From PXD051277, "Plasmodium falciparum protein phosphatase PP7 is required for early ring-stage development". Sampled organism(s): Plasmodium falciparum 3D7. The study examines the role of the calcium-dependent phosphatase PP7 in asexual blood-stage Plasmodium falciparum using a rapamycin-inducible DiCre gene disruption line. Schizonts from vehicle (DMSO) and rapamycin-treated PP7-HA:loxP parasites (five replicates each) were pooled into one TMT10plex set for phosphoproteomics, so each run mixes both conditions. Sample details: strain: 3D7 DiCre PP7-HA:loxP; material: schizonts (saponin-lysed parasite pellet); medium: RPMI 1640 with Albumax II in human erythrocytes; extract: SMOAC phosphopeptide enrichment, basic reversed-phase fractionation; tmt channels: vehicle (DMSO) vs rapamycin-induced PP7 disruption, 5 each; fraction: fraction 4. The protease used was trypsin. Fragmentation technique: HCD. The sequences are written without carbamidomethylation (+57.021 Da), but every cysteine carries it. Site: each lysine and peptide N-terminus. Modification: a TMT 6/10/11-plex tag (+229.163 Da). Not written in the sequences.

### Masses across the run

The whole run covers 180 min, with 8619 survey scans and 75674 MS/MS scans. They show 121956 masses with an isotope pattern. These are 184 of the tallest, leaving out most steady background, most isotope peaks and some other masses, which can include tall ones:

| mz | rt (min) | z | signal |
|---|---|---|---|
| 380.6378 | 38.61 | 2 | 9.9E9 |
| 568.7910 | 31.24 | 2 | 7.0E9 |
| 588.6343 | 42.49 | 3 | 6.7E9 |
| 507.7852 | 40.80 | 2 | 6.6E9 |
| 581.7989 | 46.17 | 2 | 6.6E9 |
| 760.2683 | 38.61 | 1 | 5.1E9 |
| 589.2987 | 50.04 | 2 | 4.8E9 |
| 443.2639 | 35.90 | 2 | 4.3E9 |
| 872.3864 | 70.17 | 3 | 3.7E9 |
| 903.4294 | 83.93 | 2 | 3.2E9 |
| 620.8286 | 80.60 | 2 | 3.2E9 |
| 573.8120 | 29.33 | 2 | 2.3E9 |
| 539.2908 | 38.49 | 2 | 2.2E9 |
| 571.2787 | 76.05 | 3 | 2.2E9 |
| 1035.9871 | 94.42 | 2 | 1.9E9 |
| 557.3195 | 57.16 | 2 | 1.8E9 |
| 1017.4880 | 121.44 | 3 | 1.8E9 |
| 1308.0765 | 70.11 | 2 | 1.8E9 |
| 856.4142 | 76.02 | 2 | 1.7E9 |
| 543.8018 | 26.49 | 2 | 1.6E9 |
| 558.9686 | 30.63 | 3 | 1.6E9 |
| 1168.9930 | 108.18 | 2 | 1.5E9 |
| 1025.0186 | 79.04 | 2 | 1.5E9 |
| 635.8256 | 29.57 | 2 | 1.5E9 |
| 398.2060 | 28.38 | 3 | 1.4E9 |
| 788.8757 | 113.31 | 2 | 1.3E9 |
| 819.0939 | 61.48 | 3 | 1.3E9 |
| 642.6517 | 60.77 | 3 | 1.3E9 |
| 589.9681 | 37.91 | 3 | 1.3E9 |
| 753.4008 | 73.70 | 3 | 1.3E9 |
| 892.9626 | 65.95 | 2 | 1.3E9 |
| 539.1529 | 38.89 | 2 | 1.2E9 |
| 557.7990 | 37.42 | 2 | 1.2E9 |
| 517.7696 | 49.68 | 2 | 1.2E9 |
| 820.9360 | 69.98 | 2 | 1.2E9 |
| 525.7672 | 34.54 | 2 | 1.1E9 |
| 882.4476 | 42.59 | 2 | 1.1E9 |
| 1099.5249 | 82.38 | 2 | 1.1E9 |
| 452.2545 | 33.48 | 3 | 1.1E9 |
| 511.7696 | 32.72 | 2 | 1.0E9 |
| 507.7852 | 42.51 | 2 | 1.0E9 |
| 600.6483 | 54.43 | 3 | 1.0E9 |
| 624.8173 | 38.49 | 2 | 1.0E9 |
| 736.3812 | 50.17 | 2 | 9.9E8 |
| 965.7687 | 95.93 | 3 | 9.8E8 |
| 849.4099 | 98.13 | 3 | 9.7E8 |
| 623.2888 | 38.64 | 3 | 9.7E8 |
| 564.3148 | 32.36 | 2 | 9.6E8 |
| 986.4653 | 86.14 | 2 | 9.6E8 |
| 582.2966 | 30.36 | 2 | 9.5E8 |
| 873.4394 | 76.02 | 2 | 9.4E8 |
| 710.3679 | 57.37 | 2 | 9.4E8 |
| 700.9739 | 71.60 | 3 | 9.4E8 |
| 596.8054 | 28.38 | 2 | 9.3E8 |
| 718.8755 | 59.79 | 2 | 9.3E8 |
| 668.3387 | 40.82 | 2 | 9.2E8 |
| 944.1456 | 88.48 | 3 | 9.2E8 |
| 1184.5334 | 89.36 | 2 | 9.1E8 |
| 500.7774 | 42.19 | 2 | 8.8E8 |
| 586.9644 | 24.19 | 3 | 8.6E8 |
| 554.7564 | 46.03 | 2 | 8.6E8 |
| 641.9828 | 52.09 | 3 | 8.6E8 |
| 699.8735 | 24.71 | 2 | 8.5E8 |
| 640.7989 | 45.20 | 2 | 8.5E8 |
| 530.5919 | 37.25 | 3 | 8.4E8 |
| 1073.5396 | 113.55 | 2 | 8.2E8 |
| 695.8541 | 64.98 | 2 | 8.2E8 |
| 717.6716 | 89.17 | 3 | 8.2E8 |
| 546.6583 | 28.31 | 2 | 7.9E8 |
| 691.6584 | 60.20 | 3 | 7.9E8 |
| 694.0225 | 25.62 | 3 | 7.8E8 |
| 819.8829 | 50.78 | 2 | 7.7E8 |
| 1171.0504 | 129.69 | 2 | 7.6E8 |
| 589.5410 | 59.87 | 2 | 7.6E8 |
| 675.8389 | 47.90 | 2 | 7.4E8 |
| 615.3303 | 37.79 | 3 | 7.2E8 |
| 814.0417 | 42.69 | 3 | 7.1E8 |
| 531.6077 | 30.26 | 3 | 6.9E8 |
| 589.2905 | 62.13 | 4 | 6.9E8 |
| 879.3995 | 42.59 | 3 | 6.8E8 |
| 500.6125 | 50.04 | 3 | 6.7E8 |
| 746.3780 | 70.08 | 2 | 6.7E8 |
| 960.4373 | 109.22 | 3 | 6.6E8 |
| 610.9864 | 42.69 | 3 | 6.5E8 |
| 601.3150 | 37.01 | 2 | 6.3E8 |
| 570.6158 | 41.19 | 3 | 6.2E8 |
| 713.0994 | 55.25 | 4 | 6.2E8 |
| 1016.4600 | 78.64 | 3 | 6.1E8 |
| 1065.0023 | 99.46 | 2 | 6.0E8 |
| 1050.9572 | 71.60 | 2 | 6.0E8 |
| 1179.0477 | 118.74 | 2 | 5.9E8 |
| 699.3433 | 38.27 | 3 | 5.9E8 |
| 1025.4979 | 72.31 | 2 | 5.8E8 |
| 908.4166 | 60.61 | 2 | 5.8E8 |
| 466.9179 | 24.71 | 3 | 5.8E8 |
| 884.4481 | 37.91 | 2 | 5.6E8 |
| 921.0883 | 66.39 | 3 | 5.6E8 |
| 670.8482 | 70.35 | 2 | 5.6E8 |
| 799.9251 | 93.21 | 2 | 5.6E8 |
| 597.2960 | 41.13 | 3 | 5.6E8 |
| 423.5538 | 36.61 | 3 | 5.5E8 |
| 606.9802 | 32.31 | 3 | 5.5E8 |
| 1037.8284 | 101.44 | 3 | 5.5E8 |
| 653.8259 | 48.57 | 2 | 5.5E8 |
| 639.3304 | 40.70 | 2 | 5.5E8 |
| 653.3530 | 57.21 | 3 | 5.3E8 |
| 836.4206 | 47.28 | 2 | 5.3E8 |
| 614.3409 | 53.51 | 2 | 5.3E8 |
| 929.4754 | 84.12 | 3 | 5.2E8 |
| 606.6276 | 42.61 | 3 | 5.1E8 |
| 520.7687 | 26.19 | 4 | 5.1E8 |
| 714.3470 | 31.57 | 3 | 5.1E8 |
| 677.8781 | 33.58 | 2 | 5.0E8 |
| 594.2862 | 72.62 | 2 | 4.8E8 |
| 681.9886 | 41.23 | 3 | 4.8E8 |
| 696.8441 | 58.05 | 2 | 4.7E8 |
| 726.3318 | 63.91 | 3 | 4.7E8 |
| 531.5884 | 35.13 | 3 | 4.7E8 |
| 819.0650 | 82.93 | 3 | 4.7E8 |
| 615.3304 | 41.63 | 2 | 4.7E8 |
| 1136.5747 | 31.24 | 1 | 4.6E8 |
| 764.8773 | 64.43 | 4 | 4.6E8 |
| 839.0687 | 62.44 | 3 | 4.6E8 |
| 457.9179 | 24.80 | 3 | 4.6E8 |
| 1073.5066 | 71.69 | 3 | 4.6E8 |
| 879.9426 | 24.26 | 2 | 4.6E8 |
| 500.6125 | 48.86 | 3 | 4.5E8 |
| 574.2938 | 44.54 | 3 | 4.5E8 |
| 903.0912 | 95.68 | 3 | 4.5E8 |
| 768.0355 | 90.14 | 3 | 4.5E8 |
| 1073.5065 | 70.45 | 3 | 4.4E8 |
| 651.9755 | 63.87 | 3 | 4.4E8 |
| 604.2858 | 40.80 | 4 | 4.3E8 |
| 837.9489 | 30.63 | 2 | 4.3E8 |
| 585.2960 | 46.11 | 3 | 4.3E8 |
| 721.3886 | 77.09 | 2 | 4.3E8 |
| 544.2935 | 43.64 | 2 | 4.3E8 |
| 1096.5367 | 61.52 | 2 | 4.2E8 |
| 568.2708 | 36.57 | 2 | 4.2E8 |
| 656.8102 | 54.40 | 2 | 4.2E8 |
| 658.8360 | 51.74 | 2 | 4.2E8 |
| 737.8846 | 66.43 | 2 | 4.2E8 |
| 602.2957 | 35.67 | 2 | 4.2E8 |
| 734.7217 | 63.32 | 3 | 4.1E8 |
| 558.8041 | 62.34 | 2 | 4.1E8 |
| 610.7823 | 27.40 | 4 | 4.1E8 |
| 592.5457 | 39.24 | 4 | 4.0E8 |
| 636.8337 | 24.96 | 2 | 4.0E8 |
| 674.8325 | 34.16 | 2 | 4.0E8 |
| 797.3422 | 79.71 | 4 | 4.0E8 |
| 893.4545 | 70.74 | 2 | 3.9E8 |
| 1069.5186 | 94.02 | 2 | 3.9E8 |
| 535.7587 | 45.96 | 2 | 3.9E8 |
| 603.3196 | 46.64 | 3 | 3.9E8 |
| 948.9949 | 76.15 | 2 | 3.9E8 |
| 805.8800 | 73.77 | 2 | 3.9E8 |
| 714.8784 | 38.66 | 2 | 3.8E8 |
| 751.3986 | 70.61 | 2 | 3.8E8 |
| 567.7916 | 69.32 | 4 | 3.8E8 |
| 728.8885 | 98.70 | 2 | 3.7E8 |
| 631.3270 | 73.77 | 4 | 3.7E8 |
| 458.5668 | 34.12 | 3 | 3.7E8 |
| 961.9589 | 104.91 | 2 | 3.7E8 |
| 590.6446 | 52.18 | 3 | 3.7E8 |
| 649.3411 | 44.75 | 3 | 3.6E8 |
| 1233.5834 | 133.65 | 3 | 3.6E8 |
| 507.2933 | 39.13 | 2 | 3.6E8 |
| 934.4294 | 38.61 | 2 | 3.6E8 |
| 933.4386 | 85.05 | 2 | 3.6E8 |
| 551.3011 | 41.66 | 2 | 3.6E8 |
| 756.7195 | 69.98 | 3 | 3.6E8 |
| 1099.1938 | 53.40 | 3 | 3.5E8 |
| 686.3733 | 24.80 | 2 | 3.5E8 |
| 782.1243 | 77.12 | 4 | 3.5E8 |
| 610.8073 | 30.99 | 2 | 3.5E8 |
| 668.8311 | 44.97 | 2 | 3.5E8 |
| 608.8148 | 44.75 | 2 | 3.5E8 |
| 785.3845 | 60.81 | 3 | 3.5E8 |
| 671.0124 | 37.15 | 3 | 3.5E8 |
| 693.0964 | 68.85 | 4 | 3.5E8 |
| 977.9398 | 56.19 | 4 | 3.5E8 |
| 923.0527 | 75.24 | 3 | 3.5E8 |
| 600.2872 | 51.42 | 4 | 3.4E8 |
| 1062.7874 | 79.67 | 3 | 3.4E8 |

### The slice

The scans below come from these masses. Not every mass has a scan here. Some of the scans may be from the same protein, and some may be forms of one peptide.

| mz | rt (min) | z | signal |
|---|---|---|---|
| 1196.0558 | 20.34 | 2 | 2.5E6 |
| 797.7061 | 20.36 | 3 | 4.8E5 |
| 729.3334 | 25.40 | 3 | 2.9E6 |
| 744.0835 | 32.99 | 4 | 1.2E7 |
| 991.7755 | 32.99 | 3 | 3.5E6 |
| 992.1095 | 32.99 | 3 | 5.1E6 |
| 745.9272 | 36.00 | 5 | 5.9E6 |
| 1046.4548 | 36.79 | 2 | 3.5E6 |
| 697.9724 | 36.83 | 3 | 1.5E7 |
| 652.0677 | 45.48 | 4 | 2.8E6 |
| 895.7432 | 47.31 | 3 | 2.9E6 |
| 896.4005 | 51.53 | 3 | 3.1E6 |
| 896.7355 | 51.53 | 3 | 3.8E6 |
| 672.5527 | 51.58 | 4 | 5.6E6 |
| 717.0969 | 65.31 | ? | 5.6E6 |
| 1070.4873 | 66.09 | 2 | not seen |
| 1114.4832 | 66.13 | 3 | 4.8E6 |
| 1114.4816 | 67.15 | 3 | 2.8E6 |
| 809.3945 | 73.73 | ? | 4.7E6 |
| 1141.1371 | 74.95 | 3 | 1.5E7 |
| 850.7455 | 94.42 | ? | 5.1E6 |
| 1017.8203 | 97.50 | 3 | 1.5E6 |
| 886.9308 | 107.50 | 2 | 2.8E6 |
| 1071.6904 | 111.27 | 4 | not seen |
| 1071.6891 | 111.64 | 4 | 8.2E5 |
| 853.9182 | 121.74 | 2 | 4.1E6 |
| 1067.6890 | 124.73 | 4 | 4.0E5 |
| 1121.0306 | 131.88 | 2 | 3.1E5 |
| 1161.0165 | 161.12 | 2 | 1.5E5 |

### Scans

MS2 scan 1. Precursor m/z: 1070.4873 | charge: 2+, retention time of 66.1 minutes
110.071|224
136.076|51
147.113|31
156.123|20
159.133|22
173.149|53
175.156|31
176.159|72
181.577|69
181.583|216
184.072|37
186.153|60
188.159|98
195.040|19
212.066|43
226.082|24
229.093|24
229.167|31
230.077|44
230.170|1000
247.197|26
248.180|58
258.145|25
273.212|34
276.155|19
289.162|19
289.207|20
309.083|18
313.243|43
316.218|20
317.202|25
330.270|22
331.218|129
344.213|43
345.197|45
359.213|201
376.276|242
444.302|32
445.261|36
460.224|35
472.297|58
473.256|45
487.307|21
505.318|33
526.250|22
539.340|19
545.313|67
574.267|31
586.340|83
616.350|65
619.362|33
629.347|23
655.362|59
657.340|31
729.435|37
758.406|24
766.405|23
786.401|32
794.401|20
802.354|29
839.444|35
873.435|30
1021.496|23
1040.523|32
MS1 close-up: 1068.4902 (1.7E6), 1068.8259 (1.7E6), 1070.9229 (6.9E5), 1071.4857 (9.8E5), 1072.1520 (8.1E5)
Annotated peaks:
y1 +K	376.28
y2 +E	505.32
y3 +N	619.36
y5 +GY	839.44
y7 +SN	1040.52
b1 +E	359.21
b2 +L	472.30
b3 +N	586.34
y2-H2O	487.31
b4-H3PO4	655.36
b5-H3PO4	786.40
b6-H3PO4	873.44
a1	331.22
a2	444.30
prec-H3PO4++	1021.50
immonium Y	136.08
intact tag	230.17
Peptide matches:
1. ELNS(ph)MSESNGYNEK, 75%
2. ELNSMS(ph)ESNGYNEK, 20%
Protein: Transporter, putative (PF3D7_0209600, O96181)

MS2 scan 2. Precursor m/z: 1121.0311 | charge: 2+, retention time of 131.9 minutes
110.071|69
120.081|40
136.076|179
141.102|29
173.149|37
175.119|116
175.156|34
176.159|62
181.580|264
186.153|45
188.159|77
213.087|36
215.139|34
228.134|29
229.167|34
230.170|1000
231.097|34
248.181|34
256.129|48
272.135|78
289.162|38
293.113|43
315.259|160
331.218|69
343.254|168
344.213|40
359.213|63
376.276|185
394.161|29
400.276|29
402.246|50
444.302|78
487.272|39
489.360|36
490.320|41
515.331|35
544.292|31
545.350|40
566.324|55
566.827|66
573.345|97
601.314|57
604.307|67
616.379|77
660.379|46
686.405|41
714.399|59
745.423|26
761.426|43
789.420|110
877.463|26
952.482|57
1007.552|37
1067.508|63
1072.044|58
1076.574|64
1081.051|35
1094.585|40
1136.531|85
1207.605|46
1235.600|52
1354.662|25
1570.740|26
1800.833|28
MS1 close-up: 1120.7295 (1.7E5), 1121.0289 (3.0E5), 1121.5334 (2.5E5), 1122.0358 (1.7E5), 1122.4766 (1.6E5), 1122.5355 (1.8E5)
Annotated peaks:
y1 +R	175.12
y2 +N	289.16
y3 +I	402.25
y4 +L	515.33
y5 +T	616.38
y6 +E	745.42
y8 +VY	1007.55
b1 +L	343.25
b2 +T	444.30
b3 +E	573.35
b4 +S	660.38
b5 +E	789.42
b6 +Y	952.48
b7 +D	1067.51
y2-NH3	272.14
y9-H3PO4	1076.57
y11-H3PO4	1354.66
y13-H3PO4	1570.74
y15-H3PO4	1800.83
b8-H3PO4	1136.53
b9-H3PO4	1235.60
a1	315.26
a3	545.35
a5	761.43
prec-H3PO4++	1072.04
internal YET	394.16
immonium Y	136.08
intact tag	230.17
Peptide matches:
1. LTESEYDS(ph)VYETLINR, 99%
Protein: Chromo domain-containing protein (PF3D7_1140700, Q8IHV8)

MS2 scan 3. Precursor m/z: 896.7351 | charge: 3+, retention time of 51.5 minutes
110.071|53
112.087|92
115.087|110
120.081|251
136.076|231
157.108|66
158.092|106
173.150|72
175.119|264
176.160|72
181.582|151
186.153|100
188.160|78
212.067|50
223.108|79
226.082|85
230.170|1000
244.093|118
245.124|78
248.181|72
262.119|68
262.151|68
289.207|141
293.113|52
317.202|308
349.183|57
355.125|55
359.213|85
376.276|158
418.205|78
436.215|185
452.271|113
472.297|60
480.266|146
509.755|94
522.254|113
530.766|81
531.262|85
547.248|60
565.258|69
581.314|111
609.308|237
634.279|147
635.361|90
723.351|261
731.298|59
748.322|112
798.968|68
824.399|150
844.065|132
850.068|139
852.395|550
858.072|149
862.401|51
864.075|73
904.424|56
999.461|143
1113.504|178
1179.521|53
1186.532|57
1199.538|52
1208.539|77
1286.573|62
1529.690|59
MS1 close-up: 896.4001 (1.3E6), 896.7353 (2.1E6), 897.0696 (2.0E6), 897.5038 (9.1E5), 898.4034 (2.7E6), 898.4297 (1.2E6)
Annotated peaks:
y1 +R	175.12
y2 +S	262.15
y3 +S	349.18
y4 +S	436.22
y5 +E	565.26
b1 +S	317.20
b2 +Y	480.27
b3 +E	609.31
b4 +N	723.35
b5 +E	852.40
b6 +F	999.46
b7 +N	1113.50
b11	1529.69
y1-H2O	157.11
y1-NH3	158.09
y2-NH3	245.12
y4-H2O	418.21
y5-H2O	547.25
y6-H3PO4	634.28
y7-H3PO4	748.32
y8-H3PO4	904.42
y9-H3PO4++	530.77
a1	289.21
a2	452.27
a3	581.31
a5	824.40
internal EN-H2O	226.08
internal EN	244.09
internal FN	262.12
internal YE	293.11
immonium R-NH3	112.09
immonium F	120.08
immonium Y	136.08
intact tag	230.17
Peptide matches:
1. SYENEFNLSTDRRNS(ph)ESSSR with an M+1 precursor, 95%
Protein: Uncharacterized protein (PF3D7_0301600, C0H468)

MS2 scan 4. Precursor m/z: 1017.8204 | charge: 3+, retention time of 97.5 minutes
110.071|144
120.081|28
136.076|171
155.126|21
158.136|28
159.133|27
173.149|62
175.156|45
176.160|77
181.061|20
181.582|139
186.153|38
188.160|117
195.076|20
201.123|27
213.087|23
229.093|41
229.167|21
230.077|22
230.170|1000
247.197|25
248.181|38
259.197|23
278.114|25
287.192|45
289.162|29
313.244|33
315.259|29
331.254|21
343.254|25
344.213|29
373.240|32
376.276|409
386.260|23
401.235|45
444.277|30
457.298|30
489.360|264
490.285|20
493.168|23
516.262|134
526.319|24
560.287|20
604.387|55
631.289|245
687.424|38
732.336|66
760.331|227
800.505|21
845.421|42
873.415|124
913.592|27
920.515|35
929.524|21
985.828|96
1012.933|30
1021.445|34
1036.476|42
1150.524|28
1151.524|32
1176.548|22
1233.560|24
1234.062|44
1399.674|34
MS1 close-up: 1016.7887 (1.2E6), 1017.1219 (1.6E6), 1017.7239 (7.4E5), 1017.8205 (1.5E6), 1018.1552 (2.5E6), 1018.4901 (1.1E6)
Annotated peaks:
y1 +K	376.28
y2 +I	489.36
y3 +D	604.39
b1 +G	287.19
b2 +N	401.24
b3 +D	516.26
b4 +D	631.29
b5 +E	760.33
b6 +I	873.42
b7 +Y	1036.48
b8 +N	1150.52
y4-H3PO4	687.42
y4-H3PO4++	344.21
y5-H3PO4	800.51
y6-H3PO4	913.59
y6-H3PO4++	457.30
a1	259.20
a2	373.24
a5	732.34
a6	845.42
internal NN	229.09
internal ND	230.08
internal YN	278.11
immonium Y	136.08
intact tag	230.17
b8 isotope	1151.52
Peptide matches:
1. GNDDEIYNNNYNNRDLLT(ph)DIK, 98%
Protein: Transporter, putative (PF3D7_0209600, O96181)

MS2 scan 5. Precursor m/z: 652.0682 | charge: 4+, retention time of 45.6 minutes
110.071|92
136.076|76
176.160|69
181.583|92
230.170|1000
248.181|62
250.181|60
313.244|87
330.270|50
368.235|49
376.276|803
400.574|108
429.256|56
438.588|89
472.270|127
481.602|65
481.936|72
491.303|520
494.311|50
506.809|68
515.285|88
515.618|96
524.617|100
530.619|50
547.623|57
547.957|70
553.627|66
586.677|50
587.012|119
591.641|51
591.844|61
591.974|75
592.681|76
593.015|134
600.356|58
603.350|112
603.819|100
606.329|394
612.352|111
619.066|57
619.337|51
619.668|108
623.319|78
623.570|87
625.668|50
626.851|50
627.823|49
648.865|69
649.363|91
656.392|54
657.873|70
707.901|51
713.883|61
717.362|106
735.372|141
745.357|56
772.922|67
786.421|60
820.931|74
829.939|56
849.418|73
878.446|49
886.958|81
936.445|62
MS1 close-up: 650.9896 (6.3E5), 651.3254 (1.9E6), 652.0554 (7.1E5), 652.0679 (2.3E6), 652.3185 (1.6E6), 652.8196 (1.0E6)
Annotated peaks:
y1 +K	376.28
y2 +D	491.30
y3 +D	606.33
y4 +E	735.37
y5 +N	849.42
y6 +S	936.45
b2++ +LR	250.18
y4-H2O	717.36
b4-NH3	656.39
b7-NH3++	506.81
b9-H3PO4++	600.36
b12-H3PO4++	786.42
b13-H3PO4++	829.94
b14-H3PO4++	886.96
intact tag	230.17
Peptide matches:
1. LRSSVTRTS(ph)NEESNEDDK, 35%
2. LRSSVT(ph)RTSNEESNEDDK, 20%
3. LRSSVTRT(ph)SNEESNEDDK, 15%
4. LRS(ph)SVTRTSNEESNEDDK, 10%
5. other, 20%
Protein: Transporter, putative (PF3D7_0209600, O96181), if the peptide is right

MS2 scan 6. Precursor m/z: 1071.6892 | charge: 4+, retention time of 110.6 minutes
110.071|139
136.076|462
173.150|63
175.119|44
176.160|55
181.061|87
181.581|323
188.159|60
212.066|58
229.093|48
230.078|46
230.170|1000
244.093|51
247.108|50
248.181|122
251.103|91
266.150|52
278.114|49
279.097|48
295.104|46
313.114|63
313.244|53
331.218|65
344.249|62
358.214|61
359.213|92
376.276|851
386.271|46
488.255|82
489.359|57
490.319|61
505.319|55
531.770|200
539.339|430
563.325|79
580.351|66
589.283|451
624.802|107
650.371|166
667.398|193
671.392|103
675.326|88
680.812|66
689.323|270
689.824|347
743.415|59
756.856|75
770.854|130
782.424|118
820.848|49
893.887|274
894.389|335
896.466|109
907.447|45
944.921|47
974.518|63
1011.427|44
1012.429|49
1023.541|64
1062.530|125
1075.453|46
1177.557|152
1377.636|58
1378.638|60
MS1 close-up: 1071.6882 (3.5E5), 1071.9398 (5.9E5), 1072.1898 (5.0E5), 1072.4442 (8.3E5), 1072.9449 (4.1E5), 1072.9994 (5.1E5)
Annotated peaks:
y1 +K	376.28
y2 +Y	539.34
y3 +Q	667.40
y4 +D	782.42
y5 +N	896.47
b1 +R	386.27
b3 +GH	580.35
b4 +Y	743.42
b7 +FGD	1062.53
b7++	531.77
b8 +D	1177.56
b8++	589.28
b9++ +A	624.80
b10 +E	1377.64
b10++	689.32
b11++ +Y	770.85
b13++ +MD	893.89
y3-NH3	650.37
b3-NH3	563.33
b10-NH3++	680.81
internal NN	229.09
internal DN	230.08
internal NE	244.09
internal DY-CO	251.10
internal YN	278.11
internal DY	279.10
immonium H	110.07
immonium Y	136.08
intact tag	230.17
b10++ isotope	689.82
b13++ isotope	894.39
b10 isotope	1378.64
Peptide matches:
1. RGHYFGDDAEYMDYM(ox)DNES(ph)IDYNNM(ox)NDQYK, 70%
2. RGHYFGDDAEYMDY(ph)M(ox)DNESIDYNNM(ox)NDQYK, 10%
3. RGHYFGDDAEYMDYM(ox)DNESIDY(ph)NNM(ox)NDQYK, 5%
Protein: Transporter, putative (PF3D7_0209600, O96181)

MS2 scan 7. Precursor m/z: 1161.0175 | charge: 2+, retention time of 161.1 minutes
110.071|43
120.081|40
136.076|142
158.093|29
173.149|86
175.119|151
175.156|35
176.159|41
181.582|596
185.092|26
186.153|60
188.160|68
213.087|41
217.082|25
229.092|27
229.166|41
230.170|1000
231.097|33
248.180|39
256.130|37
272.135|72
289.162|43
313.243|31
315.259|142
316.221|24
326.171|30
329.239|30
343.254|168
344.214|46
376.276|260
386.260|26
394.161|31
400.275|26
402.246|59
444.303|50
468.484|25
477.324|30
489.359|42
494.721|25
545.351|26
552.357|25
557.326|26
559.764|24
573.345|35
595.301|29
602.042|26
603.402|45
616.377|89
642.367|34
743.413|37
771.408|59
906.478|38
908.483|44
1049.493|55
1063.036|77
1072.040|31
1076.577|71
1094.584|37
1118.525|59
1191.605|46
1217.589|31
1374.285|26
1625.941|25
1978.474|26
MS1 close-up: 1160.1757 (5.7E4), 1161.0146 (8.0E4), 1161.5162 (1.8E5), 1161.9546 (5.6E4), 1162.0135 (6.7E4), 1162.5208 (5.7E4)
Compared with scan 2, the neutral mass is about 79.97 Da heavier. Shared peaks include scan 2's b1, b2, b3, y1, y2, y3 and y5.
Annotated peaks:
y1 +R	175.12
y2 +N	289.16
y3 +I	402.25
y5 +TL	616.38
y7 +YE	908.48
b1 +L	343.25
b2 +T	444.30
b3 +E	573.35
y1-NH3	158.09
y2-NH3	272.14
y9-H3PO4	1076.58
y10-H3PO4	1191.61
b4-H3PO4	642.37
b5-H3PO4	771.41
b7-H3PO4	1049.49
a1	315.26
a3	545.35
internal YET	394.16
immonium Y	136.08
intact tag	230.17
Peptide matches:
1. LTES(ph)EYDS(ph)VYETLINR, 95%
Protein: Chromo domain-containing protein (PF3D7_1140700, Q8IHV8)

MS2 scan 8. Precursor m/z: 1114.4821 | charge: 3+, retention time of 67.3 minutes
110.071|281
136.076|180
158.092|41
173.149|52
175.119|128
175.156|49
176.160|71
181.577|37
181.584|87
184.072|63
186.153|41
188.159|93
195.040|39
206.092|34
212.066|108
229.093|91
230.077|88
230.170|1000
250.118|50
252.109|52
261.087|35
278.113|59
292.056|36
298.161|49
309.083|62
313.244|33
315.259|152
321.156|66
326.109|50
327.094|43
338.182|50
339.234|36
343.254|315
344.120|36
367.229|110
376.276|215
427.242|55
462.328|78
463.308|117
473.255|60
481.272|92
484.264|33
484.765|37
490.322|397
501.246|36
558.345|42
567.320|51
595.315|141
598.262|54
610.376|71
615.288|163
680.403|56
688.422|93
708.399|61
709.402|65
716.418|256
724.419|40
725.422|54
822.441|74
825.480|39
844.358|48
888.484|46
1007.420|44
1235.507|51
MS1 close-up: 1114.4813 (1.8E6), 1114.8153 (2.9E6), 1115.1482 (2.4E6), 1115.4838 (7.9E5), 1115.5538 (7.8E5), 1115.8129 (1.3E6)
Annotated peaks:
y1 +K	376.28
y2 +S	463.31
y3 +F	610.38
y4 +N	724.42
b1 +H	367.23
b2 +N	481.27
b3 +N	595.32
b3++	298.16
b4 +I	708.40
b5 +N	822.44
a1	339.23
a3	567.32
a4	680.40
internal NND	344.12
immonium H	110.07
immonium Y	136.08
intact tag	230.17
Peptide matches:
1. HNNINY(ph)NNNDDNVNNSCEYNFSK, 35%
2. HNNINYNNNDDNVNNS(ph)CEYNFSK, 35%
3. HNNINYNNNDDNVNNSCEY(ph)NFSK, 15%
Protein: Transporter, putative (PF3D7_0209600, O96181)

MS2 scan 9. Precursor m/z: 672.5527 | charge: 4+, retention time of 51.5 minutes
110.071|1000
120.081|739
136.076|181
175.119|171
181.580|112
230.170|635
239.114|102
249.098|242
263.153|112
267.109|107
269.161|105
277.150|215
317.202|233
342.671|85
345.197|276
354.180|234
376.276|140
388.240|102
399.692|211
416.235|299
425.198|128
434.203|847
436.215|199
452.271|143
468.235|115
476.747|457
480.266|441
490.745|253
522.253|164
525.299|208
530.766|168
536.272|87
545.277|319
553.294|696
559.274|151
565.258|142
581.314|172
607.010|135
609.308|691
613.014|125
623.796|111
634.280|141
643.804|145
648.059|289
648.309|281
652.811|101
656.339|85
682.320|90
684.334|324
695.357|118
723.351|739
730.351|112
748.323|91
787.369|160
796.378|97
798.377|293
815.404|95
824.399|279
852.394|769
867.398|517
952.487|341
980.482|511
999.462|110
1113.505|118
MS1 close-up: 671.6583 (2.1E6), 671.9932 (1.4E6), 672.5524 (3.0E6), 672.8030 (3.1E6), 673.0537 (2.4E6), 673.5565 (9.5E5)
Annotated peaks:
y1 +R	175.12
y4 +SSS	436.22
y5 +E	565.26
b1 +S	317.20
b2 +Y	480.27
b3 +E	609.31
b4 +N	723.35
b5 +E	852.39
b6 +F	999.46
b7 +N	1113.51
y6-H3PO4	634.28
y7-H3PO4	748.32
y9-H3PO4++	530.77
y12-H3PO4++	682.32
a2	452.27
a3	581.31
a4	695.36
a5	824.40
prec-H3PO4++++	648.06
immonium F	120.08
immonium Y	136.08
intact tag	230.17
prec-H3PO4++++ isotope	648.31
Peptide matches:
1. SYENEFNLSTDRRNS(ph)ESSSR, 95%
Protein: Uncharacterized protein (PF3D7_0301600, C0H468)

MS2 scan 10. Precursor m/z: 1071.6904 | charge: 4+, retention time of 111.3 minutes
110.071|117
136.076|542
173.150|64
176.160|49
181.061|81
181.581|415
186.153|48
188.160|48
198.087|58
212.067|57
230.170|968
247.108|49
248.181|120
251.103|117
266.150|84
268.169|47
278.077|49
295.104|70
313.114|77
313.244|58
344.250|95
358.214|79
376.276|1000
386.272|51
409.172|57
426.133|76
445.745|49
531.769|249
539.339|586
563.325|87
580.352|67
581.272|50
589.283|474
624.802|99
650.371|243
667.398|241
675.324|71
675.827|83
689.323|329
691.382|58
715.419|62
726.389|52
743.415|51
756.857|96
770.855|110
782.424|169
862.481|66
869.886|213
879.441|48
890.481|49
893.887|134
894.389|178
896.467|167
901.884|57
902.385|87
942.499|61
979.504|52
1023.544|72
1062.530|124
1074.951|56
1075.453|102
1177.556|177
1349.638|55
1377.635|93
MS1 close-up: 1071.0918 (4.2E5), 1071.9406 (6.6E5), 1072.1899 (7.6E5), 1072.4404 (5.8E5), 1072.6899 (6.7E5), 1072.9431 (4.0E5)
Annotated peaks:
y1 +K	376.28
y2 +Y	539.34
y3 +Q	667.40
y4 +D	782.42
y5 +N	896.47
b1 +R	386.27
b3 +GH	580.35
b4 +Y	743.42
b5 +F	890.48
b5++	445.75
b7 +GD	1062.53
b7++	531.77
b8 +D	1177.56
b8++	589.28
b9++ +A	624.80
b10 +E	1377.64
b10++	689.32
b11++ +Y	770.86
b13++ +MD	893.89
y3-NH3	650.37
y5-NH3	879.44
y6-CH4SO	979.50
b3-NH3	563.33
b4-NH3	726.39
a4	715.42
a10	1349.64
internal DYM(ox)	426.13
immonium H	110.07
immonium Y	136.08
intact tag	230.17
b13++ isotope	894.39
Peptide matches:
1. RGHYFGDDAEYMDYM(ox)DNES(ph)IDYNNM(ox)NDQYK, 75%
2. RGHYFGDDAEYMDY(ph)M(ox)DNESIDYNNM(ox)NDQYK, 10%
3. RGHYFGDDAEYMDYM(ox)DNESIDY(ph)NNM(ox)NDQYK, 5%
4. RGHYFGDDAEYM(ox)DY(ph)M(ox)DNESIDYNNMNDQYK, 5%
Protein: Transporter, putative (PF3D7_0209600, O96181)

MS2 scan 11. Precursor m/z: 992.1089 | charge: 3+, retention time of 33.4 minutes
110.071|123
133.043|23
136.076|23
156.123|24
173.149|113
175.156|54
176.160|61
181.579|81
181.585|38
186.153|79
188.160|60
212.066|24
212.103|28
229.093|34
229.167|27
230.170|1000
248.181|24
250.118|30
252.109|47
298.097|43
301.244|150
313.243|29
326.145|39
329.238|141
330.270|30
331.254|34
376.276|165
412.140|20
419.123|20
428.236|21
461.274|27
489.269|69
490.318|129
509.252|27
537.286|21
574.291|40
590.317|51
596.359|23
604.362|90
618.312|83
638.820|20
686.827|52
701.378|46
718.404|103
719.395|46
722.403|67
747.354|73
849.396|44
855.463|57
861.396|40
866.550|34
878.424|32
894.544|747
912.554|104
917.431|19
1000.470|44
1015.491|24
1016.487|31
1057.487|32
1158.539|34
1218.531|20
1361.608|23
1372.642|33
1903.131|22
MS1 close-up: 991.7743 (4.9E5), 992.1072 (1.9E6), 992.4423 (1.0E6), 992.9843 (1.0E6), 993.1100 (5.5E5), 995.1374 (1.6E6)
Annotated peaks:
y1 +K	376.28
y2 +N	490.32
y3 +N	604.36
y4 +N	718.40
y5 +H	855.46
y5++	428.24
y6 +C	1015.49
b1 +V	329.24
b2 +C	489.27
b3 +E	618.31
b4 +E	747.35
b5 +N	861.40
b6++ +R	509.25
y4-NH3	701.38
b6-NH3	1000.47
b7-NH3	1057.49
b8-NH3	1158.54
b10-H3PO4	1372.64
b10-H3PO4++	686.83
b13-H3PO4++	849.40
a1	301.24
a2	461.27
a3	590.32
internal PNN	326.15
internal CHN	412.14
internal CEE	419.12
immonium H	110.07
immonium C(cam)	133.04
immonium Y	136.08
intact tag	230.17
y6 isotope	1016.49
Peptide matches:
1. VCEENRGTQS(ph)PNNYCHNNNK with an M+1 precursor, 95%
Protein: Translation initiation factor eIF2B subunit beta (PF3D7_1250600, Q8I4S8)

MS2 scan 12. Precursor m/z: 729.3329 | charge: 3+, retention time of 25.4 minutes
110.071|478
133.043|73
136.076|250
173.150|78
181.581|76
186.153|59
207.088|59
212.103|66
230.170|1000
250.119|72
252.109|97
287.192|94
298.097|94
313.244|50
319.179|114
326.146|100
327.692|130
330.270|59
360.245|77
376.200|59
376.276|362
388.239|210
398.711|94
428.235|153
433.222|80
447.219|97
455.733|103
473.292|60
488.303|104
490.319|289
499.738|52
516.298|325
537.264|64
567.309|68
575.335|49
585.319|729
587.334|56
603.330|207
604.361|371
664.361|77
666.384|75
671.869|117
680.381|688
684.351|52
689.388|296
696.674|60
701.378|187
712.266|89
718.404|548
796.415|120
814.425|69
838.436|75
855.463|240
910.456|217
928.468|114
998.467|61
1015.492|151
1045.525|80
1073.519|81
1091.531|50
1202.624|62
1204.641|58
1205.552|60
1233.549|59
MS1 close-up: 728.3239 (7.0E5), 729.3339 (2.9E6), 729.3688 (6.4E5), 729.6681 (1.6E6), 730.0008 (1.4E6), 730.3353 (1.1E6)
Annotated peaks:
y1 +K	376.28
y2 +N	490.32
y3 +N	604.36
y4 +N	718.40
y5 +H	855.46
y5++	428.24
y6 +C	1015.49
b1 +G	287.19
b2 +T	388.24
b3 +Q	516.30
y2-NH3	473.29
y3-NH3	587.33
y4-NH3	701.38
y5-NH3	838.44
y6-NH3	998.47
y6-NH3++	499.74
b4-H3PO4	585.32
b6-H3PO4	796.42
b7-H3PO4	910.46
b8-H3PO4	1073.52
b9-H3PO4	1233.55
a2	360.25
a3	488.30
prec-H3PO4+++	696.67
internal PN	212.10
internal HN	252.11
internal CH	298.10
internal PNN	326.15
immonium H	110.07
immonium C(cam)	133.04
immonium Y	136.08
intact tag	230.17
Peptide matches:
1. GTQS(ph)PNNYCHNNNK, 99%
Protein: Translation initiation factor eIF2B subunit beta (PF3D7_1250600, Q8I4S8)

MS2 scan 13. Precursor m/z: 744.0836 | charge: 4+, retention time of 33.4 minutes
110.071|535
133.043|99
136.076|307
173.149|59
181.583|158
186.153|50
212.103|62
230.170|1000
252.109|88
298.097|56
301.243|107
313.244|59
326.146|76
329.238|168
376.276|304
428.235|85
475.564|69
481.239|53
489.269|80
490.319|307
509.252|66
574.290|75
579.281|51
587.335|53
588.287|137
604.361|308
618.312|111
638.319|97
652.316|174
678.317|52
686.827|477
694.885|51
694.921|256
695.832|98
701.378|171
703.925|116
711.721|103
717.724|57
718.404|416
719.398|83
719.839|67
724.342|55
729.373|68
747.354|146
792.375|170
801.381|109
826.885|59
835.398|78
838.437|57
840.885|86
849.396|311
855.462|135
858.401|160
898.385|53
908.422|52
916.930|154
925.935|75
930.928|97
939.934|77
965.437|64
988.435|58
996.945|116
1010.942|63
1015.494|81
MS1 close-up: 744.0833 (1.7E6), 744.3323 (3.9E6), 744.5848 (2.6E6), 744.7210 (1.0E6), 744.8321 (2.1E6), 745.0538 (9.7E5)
Relative to scan 12, this peptide measures about 787.33 Da heavier. Shared peaks include that scan's y1, y2, y3, y4, y5, y5++ and y6.
Annotated peaks:
y1 +K	376.28
y2 +N	490.32
y3 +N	604.36
y4 +N	718.40
y5 +H	855.46
y5++	428.24
y6 +C	1015.49
b1 +V	329.24
b2 +C	489.27
b3 +E	618.31
b4 +E	747.35
b6++ +NR	509.25
b8++ +GT	588.29
b9++ +Q	652.32
b13++	898.39
y3-NH3	587.34
y4-NH3	701.38
y5-NH3	838.44
b8-H2O++	579.28
b10-H3PO4++	686.83
b12-H3PO4++	792.38
b13-H3PO4++	849.40
b14-H3PO4++	930.93
b15-H3PO4++	1010.94
a1	301.24
internal PN	212.10
internal HN	252.11
internal CH	298.10
internal PNN	326.15
immonium H	110.07
immonium C(cam)	133.04
immonium Y	136.08
intact tag	230.17
Peptide matches:
1. VCEENRGTQS(ph)PNNYCHNNNK, 98%
Protein: Translation initiation factor eIF2B subunit beta (PF3D7_1250600, Q8I4S8)

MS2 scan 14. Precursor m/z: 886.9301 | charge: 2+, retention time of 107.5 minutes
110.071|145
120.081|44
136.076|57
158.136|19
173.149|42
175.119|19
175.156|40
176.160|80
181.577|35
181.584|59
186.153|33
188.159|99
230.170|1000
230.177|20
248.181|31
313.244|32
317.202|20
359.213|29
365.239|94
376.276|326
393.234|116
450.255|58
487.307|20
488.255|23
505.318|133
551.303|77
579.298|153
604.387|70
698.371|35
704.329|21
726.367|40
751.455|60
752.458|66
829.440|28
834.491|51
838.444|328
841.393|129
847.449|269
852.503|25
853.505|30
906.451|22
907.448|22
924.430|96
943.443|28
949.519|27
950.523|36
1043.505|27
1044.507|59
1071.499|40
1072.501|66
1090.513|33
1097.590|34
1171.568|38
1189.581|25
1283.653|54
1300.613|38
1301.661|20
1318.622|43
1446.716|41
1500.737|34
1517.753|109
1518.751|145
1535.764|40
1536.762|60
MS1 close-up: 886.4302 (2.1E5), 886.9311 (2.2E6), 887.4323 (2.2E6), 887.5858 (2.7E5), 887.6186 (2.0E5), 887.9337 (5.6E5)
Annotated peaks:
y1 +K	376.28
y2 +E	505.32
y3 +V	604.39
y4 +F	751.46
b1 +Y	393.23
b2 +G	450.26
b3 +E	579.30
b4 +F	726.37
b5 +D	841.39
y2-H2O	487.31
y5-H3PO4	834.49
y6-H3PO4	949.52
b6-H3PO4	924.43
b7-H3PO4	1071.50
a1	365.24
a3	551.30
a4	698.37
immonium F	120.08
immonium Y	136.08
intact tag	230.17
Peptide matches:
1. YGEFDT(ph)FVEK, 99%
Protein: Transporter, putative (PF3D7_0209600, O96181)

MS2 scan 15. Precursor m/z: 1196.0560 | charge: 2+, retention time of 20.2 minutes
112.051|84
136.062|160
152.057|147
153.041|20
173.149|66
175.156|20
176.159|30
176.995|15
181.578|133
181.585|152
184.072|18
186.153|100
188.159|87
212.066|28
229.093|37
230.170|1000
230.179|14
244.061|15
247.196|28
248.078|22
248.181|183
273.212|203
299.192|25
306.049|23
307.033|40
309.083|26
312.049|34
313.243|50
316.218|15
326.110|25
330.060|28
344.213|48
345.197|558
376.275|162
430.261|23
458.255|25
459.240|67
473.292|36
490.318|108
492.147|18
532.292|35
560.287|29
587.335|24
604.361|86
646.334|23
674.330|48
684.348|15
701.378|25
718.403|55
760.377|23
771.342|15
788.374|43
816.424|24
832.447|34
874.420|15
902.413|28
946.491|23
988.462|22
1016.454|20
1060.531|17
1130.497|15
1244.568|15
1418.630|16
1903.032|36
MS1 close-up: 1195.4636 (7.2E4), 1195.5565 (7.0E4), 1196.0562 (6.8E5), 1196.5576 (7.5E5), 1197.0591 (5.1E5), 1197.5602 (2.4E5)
Annotated peaks:
y1 +K	376.28
y2 +N	490.32
y3 +N	604.36
y4 +N	718.40
y5 +N	832.45
y6 +N	946.49
y7 +N	1060.53
b1 +N(deam)	345.20
b2 +N	459.24
b3 +T	560.29
b4 +N	674.33
b5 +N	788.37
b6 +N	902.41
b7 +N	1016.45
b8 +N	1130.50
y2-NH3	473.29
y3-NH3	587.34
y4-NH3	701.38
b5-NH3	771.34
a3	532.29
a4	646.33
a5	760.38
a6	874.42
a7	988.46
intact tag	230.17
Peptide matches:
1. N(deam)NTNNNNNSNNNNNNNK, 55%
2. NN(deam)TNNNNNSNNNNNNNK, 40%
Protein: Translation initiation factor eIF2B subunit beta (PF3D7_1250600, Q8I4S8)

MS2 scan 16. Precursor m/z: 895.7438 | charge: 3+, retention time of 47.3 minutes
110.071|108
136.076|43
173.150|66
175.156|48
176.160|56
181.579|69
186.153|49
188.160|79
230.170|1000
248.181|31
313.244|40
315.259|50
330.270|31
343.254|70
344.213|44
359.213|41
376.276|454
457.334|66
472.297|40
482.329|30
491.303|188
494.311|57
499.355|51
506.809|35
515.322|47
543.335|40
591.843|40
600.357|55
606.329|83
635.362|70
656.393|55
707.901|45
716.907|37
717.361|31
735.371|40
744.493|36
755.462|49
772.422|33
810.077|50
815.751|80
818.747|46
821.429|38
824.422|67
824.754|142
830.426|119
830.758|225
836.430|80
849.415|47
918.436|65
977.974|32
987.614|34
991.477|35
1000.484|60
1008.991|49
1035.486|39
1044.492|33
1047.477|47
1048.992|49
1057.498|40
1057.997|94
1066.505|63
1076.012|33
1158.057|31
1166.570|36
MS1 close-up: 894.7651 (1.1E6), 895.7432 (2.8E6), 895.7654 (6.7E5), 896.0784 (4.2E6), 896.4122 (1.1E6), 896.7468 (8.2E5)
Annotated peaks:
y1 +K	376.28
y2 +D	491.30
y3 +D	606.33
y4 +E	735.37
y5 +N	849.42
b1 +L	343.25
b2 +R	499.36
b7++	515.32
y4-H2O	717.36
y6-H3PO4	918.44
y7-H3PO4	1047.48
b2-NH3	482.33
b4-NH3	656.39
b5-NH3	755.46
b7-NH3++	506.81
b9-H3PO4++	600.36
a1	315.26
intact tag	230.17
Peptide matches:
1. LRSSVTRTS(ph)NEES(ph)NEDDK, 70%
2. LRSSVTRT(ph)SNEES(ph)NEDDK, 20%
Protein: Transporter, putative (PF3D7_0209600, O96181)

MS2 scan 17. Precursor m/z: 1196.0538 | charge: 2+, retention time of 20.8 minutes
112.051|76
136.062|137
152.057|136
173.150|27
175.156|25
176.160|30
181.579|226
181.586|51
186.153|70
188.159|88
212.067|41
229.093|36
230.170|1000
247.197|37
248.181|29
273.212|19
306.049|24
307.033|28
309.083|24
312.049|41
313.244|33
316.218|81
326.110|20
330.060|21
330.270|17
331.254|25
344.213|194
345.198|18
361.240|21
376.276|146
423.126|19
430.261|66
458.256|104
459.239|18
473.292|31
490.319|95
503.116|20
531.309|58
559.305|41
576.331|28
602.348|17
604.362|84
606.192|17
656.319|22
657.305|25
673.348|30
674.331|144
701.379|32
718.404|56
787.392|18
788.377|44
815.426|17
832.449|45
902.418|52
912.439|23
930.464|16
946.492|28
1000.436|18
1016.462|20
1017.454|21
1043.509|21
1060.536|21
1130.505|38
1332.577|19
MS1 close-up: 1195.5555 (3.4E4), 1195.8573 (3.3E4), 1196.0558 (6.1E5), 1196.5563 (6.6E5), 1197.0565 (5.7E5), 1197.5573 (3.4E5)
Annotated peaks:
y1 +K	376.28
y2 +N	490.32
y3 +N	604.36
y4 +N	718.40
y5 +N	832.45
y6 +N	946.49
y7 +N	1060.54
b1 +N	344.21
b2 +N	458.26
b3 +T	559.31
b4 +N(deam)	674.33
b5 +N	788.38
b6 +N	902.42
b7 +N	1016.46
b8 +N	1130.51
y2-NH3	473.29
y4-NH3	701.38
y5-NH3	815.43
y7-NH3	1043.51
b4-H2O	656.32
b4-NH3	657.31
a1	316.22
a2	430.26
a3	531.31
intact tag	230.17
Peptide matches:
1. NNTN(deam)NNNNSNNNNNNNK, 95%
Protein: Translation initiation factor eIF2B subunit beta (PF3D7_1250600, Q8I4S8)

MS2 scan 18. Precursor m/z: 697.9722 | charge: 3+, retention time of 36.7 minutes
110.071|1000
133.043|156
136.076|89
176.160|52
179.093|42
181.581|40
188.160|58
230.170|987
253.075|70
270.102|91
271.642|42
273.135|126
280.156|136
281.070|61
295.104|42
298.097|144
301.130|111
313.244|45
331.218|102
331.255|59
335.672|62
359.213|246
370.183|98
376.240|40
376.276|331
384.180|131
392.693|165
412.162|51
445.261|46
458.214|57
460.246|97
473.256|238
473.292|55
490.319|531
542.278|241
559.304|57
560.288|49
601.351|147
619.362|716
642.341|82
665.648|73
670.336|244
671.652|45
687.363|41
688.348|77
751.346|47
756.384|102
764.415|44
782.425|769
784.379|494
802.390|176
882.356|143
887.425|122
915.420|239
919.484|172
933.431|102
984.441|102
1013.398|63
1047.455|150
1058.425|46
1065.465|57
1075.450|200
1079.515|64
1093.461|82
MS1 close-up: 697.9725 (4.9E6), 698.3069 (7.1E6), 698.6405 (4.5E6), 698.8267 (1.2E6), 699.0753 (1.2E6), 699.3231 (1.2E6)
Annotated peaks:
y1 +K	376.28
y2 +N	490.32
y3 +E	619.36
y4 +Y	782.43
y5 +H	919.48
y5++	460.25
y6 +C	1079.52
b1 +E	359.21
b2 +N	473.26
b5 +S(ph)QN	882.36
b6 +M	1013.40
y2-NH3	473.29
y3-H2O	601.35
y4-H2O	764.42
b3-H3PO4	542.28
b4-H3PO4	670.34
b5-H3PO4	784.38
b6-H3PO4	915.42
b7-H3PO4	1075.45
a1	331.22
a2	445.26
internal CH-CO	270.10
internal HY-CO	273.14
internal CH	298.10
internal HY	301.13
immonium H	110.07
immonium C(cam)	133.04
immonium Y	136.08
intact tag	230.17
Peptide matches:
1. ENS(ph)QNMCHYENK, 99%
Protein: Transporter, putative (PF3D7_0209600, O96181)

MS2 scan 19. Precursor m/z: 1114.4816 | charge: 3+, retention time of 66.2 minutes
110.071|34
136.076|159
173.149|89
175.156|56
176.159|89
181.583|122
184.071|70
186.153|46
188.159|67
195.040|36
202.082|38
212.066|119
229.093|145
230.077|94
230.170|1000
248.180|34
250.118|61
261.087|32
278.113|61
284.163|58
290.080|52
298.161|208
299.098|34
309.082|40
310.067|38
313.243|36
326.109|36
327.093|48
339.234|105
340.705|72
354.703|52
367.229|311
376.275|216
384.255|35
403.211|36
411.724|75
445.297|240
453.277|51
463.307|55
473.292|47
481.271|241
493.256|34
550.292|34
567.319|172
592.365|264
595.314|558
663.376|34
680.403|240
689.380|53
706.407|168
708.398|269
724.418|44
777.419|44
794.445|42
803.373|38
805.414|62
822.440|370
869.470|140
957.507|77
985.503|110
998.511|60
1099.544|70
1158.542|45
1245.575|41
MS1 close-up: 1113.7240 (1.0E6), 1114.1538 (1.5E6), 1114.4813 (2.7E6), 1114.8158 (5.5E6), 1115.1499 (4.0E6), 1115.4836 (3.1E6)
Annotated peaks:
y1 +K	376.28
b1 +H	367.23
b2 +N	481.27
b3 +N	595.31
b3++	298.16
b4 +I	708.40
b4++	354.70
b5 +N	822.44
b5++	411.72
b6 +Y	985.50
b6++	493.26
b7 +N	1099.54
y2-H3PO4	445.30
y3-H3PO4	592.37
y4-H3PO4	706.41
y5-H3PO4	869.47
y6-H3PO4	998.51
y7-H3PO4	1158.54
y8-H3PO4	1245.58
b5-NH3	805.41
b5-NH3++	403.21
a1	339.23
a2	453.28
a3	567.32
a4	680.40
a5	794.45
a6	957.51
internal NS-H2O	184.07
internal NS	202.08
internal NN	229.09
internal ND	230.08
internal NY-CO	250.12
internal NY	278.11
internal CE	290.08
immonium H	110.07
immonium Y	136.08
intact tag	230.17
Peptide matches:
1. HNNINYNNNDDNVNNSCEYNFS(ph)K, 99%
Protein: Transporter, putative (PF3D7_0209600, O96181)

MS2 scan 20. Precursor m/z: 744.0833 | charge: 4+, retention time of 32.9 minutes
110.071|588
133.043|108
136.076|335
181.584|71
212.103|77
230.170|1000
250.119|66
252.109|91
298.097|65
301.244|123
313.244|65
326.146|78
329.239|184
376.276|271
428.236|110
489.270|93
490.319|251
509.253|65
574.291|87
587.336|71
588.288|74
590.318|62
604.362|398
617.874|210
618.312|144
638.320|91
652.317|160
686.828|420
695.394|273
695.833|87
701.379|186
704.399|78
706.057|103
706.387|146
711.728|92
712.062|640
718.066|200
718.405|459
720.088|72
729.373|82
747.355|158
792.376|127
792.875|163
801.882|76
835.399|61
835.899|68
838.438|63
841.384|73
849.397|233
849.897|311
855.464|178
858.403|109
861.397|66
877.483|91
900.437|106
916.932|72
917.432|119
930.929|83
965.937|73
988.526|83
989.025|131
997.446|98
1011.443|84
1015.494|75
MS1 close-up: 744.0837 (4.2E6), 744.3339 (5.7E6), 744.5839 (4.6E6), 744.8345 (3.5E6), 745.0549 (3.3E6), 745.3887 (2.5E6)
The same precursor as scan 13. Shared peaks include scan 13's b9++, y1, y2, y3, y4, y5, y5++ and y6.
Annotated peaks:
y1 +K	376.28
y2 +N	490.32
y3 +N	604.36
y4 +N	718.41
y5 +H	855.46
y5++	428.24
y6 +C	1015.49
b1 +V	329.24
b2 +C	489.27
b3 +E	618.31
b4 +E	747.36
b5 +N	861.40
b6++ +R	509.25
b8++ +GT	588.29
b9++ +Q	652.32
y3-NH3	587.34
y4-NH3	701.38
y5-NH3	838.44
b10-H3PO4++	686.83
b12-H3PO4++	792.38
b13-H3PO4++	849.40
b14-H3PO4++	930.93
a1	301.24
a3	590.32
internal PN	212.10
internal HN	252.11
internal CH	298.10
internal PNN	326.15
immonium H	110.07
immonium C(cam)	133.04
immonium Y	136.08
intact tag	230.17
b12-H3PO4++ isotope	792.88
b13-H3PO4++ isotope	849.90
Peptide matches:
1. VCEENRGTQS(ph)PNNYCHNNNK, 99%
Protein: Translation initiation factor eIF2B subunit beta (PF3D7_1250600, Q8I4S8)

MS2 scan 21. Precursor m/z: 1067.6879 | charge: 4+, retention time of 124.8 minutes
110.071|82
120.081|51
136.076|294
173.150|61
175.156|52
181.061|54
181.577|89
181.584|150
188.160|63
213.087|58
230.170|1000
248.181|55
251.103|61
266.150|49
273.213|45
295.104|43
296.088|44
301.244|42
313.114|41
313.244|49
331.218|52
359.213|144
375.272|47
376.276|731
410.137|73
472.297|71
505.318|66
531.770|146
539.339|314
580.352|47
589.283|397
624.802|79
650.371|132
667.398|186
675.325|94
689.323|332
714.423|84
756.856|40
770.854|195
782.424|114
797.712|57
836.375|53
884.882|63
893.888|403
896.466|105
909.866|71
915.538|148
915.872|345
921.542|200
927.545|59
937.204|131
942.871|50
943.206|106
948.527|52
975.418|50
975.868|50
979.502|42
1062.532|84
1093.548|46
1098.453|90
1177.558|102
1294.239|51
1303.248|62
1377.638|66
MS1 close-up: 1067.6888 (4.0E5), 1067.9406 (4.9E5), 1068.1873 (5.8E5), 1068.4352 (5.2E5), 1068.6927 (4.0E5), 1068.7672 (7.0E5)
Annotated peaks:
y1 +K	376.28
y2 +Y	539.34
y3 +Q	667.40
y4 +D	782.42
y5 +N	896.47
b3 +RGH	580.35
b7	1062.53
b7++	531.77
b8 +D	1177.56
b8++	589.28
b9++ +A	624.80
b10 +E	1377.64
b10++	689.32
b11++ +Y	770.85
b12++ +M	836.38
b13++ +D	893.89
b14++ +Y	975.42
b16++ +MD	1098.45
y3-NH3	650.37
y6-CH4SO	979.50
y7-CH4SO	1093.55
b13-H2O++	884.88
internal YMD	410.14
immonium H	110.07
immonium F	120.08
immonium Y	136.08
intact tag	230.17
Peptide matches:
1. RGHYFGDDAEYMDYMDNES(ph)IDYNNM(ox)NDQYK, 65%
2. RGHYFGDDAEYMDYMDNESIDY(ph)NNM(ox)NDQYK, 30%
Protein: Transporter, putative (PF3D7_0209600, O96181)

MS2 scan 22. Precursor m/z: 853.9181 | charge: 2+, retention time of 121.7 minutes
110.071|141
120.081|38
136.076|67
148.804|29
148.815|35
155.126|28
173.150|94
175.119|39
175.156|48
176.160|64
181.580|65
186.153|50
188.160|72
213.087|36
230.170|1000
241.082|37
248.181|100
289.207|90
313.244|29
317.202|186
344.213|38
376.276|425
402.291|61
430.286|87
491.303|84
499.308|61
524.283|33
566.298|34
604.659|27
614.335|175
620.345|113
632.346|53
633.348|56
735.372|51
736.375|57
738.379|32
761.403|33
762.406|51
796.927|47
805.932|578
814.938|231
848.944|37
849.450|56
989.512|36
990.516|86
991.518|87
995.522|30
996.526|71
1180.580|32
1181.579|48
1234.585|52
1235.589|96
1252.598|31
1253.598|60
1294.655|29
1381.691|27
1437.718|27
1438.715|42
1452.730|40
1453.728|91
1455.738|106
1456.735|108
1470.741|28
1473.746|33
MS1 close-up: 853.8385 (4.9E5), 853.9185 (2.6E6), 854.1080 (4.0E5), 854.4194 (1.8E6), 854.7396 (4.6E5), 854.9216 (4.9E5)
Annotated peaks:
y1 +K	376.28
y2 +D	491.30
y3 +E	620.35
y4 +D	735.37
y6 +FI	995.52
b1 +S	317.20
b2 +L	430.29
b3-H3PO4	499.31
b4-H3PO4	614.34
b5-H3PO4	761.40
b7-H3PO4	989.51
a1	289.21
a2	402.29
immonium F	120.08
intact tag	230.17
Peptide matches:
1. SLS(ph)DFIDEDK, 99%
Protein: Chromo domain-containing protein (PF3D7_1140700, Q8IHV8)

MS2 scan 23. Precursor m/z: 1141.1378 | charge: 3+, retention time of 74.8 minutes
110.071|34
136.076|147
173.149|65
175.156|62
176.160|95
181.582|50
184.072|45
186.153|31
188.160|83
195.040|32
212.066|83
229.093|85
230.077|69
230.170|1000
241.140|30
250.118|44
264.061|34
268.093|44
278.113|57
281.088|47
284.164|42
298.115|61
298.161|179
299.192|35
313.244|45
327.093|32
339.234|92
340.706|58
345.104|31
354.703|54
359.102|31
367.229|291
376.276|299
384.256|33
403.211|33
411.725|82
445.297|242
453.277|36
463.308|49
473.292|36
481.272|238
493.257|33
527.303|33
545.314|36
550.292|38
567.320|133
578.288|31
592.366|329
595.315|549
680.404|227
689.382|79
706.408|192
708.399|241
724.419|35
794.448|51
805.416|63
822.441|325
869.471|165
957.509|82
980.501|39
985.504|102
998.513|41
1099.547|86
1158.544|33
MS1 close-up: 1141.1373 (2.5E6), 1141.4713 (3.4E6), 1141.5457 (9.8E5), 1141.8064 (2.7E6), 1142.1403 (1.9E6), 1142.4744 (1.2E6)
Relative to scan 19, the neutral mass is about 79.97 Da heavier. Recurring here: scan 19's b4, b4++, b5, b5++, b6, b6++, b7 and y1.
Annotated peaks:
y1 +K	376.28
b1 +H	367.23
b2 +N	481.27
b2++	241.14
b3 +N	595.32
b3++	298.16
b4 +I	708.40
b4++	354.70
b5 +N	822.44
b5++	411.73
b6 +Y	985.50
b6++	493.26
b7 +N	1099.55
y2-H3PO4	445.30
y3-H3PO4	592.37
y4-H3PO4	706.41
y5-H3PO4	869.47
y6-H3PO4	998.51
y7-H3PO4	1158.54
b3-NH3	578.29
b5-NH3	805.42
b5-NH3++	403.21
a1	339.23
a2	453.28
a3	567.32
a4	680.40
a5	794.45
a6	957.51
internal NN	229.09
internal ND	230.08
internal NY-CO	250.12
internal NY	278.11
internal NDD	345.10
immonium H	110.07
immonium Y	136.08
intact tag	230.17
Peptide matches:
1. HNNINYNNNDDNVNNS(ph)CEYNFS(ph)K, 99%
Protein: Transporter, putative (PF3D7_0209600, O96181)

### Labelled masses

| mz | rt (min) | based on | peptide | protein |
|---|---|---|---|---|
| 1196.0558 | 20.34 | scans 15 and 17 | NNTN(deam)NNNNSNNNNNNNK | Translation initiation factor eIF2B subunit beta (Q8I4S8) |
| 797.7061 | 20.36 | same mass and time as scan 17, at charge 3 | NNTN(deam)NNNNSNNNNNNNK | Translation initiation factor eIF2B subunit beta (Q8I4S8) |
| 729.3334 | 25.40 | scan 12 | GTQS(ph)PNNYCHNNNK | Translation initiation factor eIF2B subunit beta (Q8I4S8) |
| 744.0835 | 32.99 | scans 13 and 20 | VCEENRGTQS(ph)PNNYCHNNNK | Translation initiation factor eIF2B subunit beta (Q8I4S8) |
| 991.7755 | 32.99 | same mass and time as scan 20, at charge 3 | VCEENRGTQS(ph)PNNYCHNNNK | Translation initiation factor eIF2B subunit beta (Q8I4S8) |
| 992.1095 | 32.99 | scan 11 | VCEENRGTQS(ph)PNNYCHNNNK with an M+1 precursor | Translation initiation factor eIF2B subunit beta (Q8I4S8) |
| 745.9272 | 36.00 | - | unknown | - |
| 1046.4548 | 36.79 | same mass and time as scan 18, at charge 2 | ENS(ph)QNMCHYENK | Transporter, putative (O96181) |
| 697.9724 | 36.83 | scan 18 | ENS(ph)QNMCHYENK | Transporter, putative (O96181) |
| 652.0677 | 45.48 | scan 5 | LRSSVTRTS(ph)NEESNEDDK (only a guess) | Transporter, putative (O96181), if the peptide is right |
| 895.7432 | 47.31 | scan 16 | LRSSVTRTS(ph)NEES(ph)NEDDK (site uncertain) | Transporter, putative (O96181) |
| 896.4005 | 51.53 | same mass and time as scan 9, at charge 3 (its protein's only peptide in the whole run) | SYENEFNLSTDRRNS(ph)ESSSR | Uncharacterized protein (C0H468) (rests on one peptide) |
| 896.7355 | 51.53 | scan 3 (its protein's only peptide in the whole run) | SYENEFNLSTDRRNS(ph)ESSSR with an M+1 precursor | Uncharacterized protein (C0H468) (rests on one peptide) |
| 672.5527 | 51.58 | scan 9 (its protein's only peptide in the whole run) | SYENEFNLSTDRRNS(ph)ESSSR | Uncharacterized protein (C0H468) (rests on one peptide) |
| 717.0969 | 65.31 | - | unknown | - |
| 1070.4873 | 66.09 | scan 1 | ELNS(ph)MSESNGYNEK (site uncertain) | Transporter, putative (O96181) |
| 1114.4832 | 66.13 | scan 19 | HNNINYNNNDDNVNNSCEYNFS(ph)K | Transporter, putative (O96181) |
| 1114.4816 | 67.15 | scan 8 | HNNINY(ph)NNNDDNVNNSCEYNFSK (site uncertain) | Transporter, putative (O96181) |
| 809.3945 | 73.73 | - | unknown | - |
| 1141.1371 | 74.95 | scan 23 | HNNINYNNNDDNVNNS(ph)CEYNFS(ph)K | Transporter, putative (O96181) |
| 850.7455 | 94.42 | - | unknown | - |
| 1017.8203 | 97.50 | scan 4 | GNDDEIYNNNYNNRDLLT(ph)DIK | Transporter, putative (O96181) |
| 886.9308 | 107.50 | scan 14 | YGEFDT(ph)FVEK | Transporter, putative (O96181) |
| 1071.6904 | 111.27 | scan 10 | RGHYFGDDAEYMDYM(ox)DNES(ph)IDYNNM(ox)NDQYK (site uncertain) | Transporter, putative (O96181) |
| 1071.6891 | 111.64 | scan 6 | RGHYFGDDAEYMDYM(ox)DNES(ph)IDYNNM(ox)NDQYK (site uncertain) | Transporter, putative (O96181) |
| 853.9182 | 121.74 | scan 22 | SLS(ph)DFIDEDK | Chromo domain-containing protein (Q8IHV8) |
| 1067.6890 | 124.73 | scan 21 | RGHYFGDDAEYMDYMDNES(ph)IDYNNM(ox)NDQYK (site uncertain) | Transporter, putative (O96181) |
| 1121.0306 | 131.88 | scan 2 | LTESEYDS(ph)VYETLINR | Chromo domain-containing protein (Q8IHV8) |
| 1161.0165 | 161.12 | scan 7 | LTES(ph)EYDS(ph)VYETLINR | Chromo domain-containing protein (Q8IHV8) |

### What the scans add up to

- Scans 1, 4, 6, 8, 10, 14, 16, 18, 19, 21 and 23: 7 peptides of Transporter, putative (PF3D7_0209600, O96181). These scans cover residues 5-22, 120-149, 225-259, 264-273 and 347-381 of its 1132 residues. Scan 5 may belong here too.
- Scans 2, 7 and 22: 2 peptides of Chromo domain-containing protein (PF3D7_1140700, Q8IHV8). These scans cover residues 969-978 and 1102-1117 of its 2275 residues.
- Scans 11, 12, 13, 15, 17 and 20: 3 peptides of Translation initiation factor eIF2B subunit beta (PF3D7_1250600, Q8I4S8). These scans cover residues 32-48 and 361-380 of its 679 residues.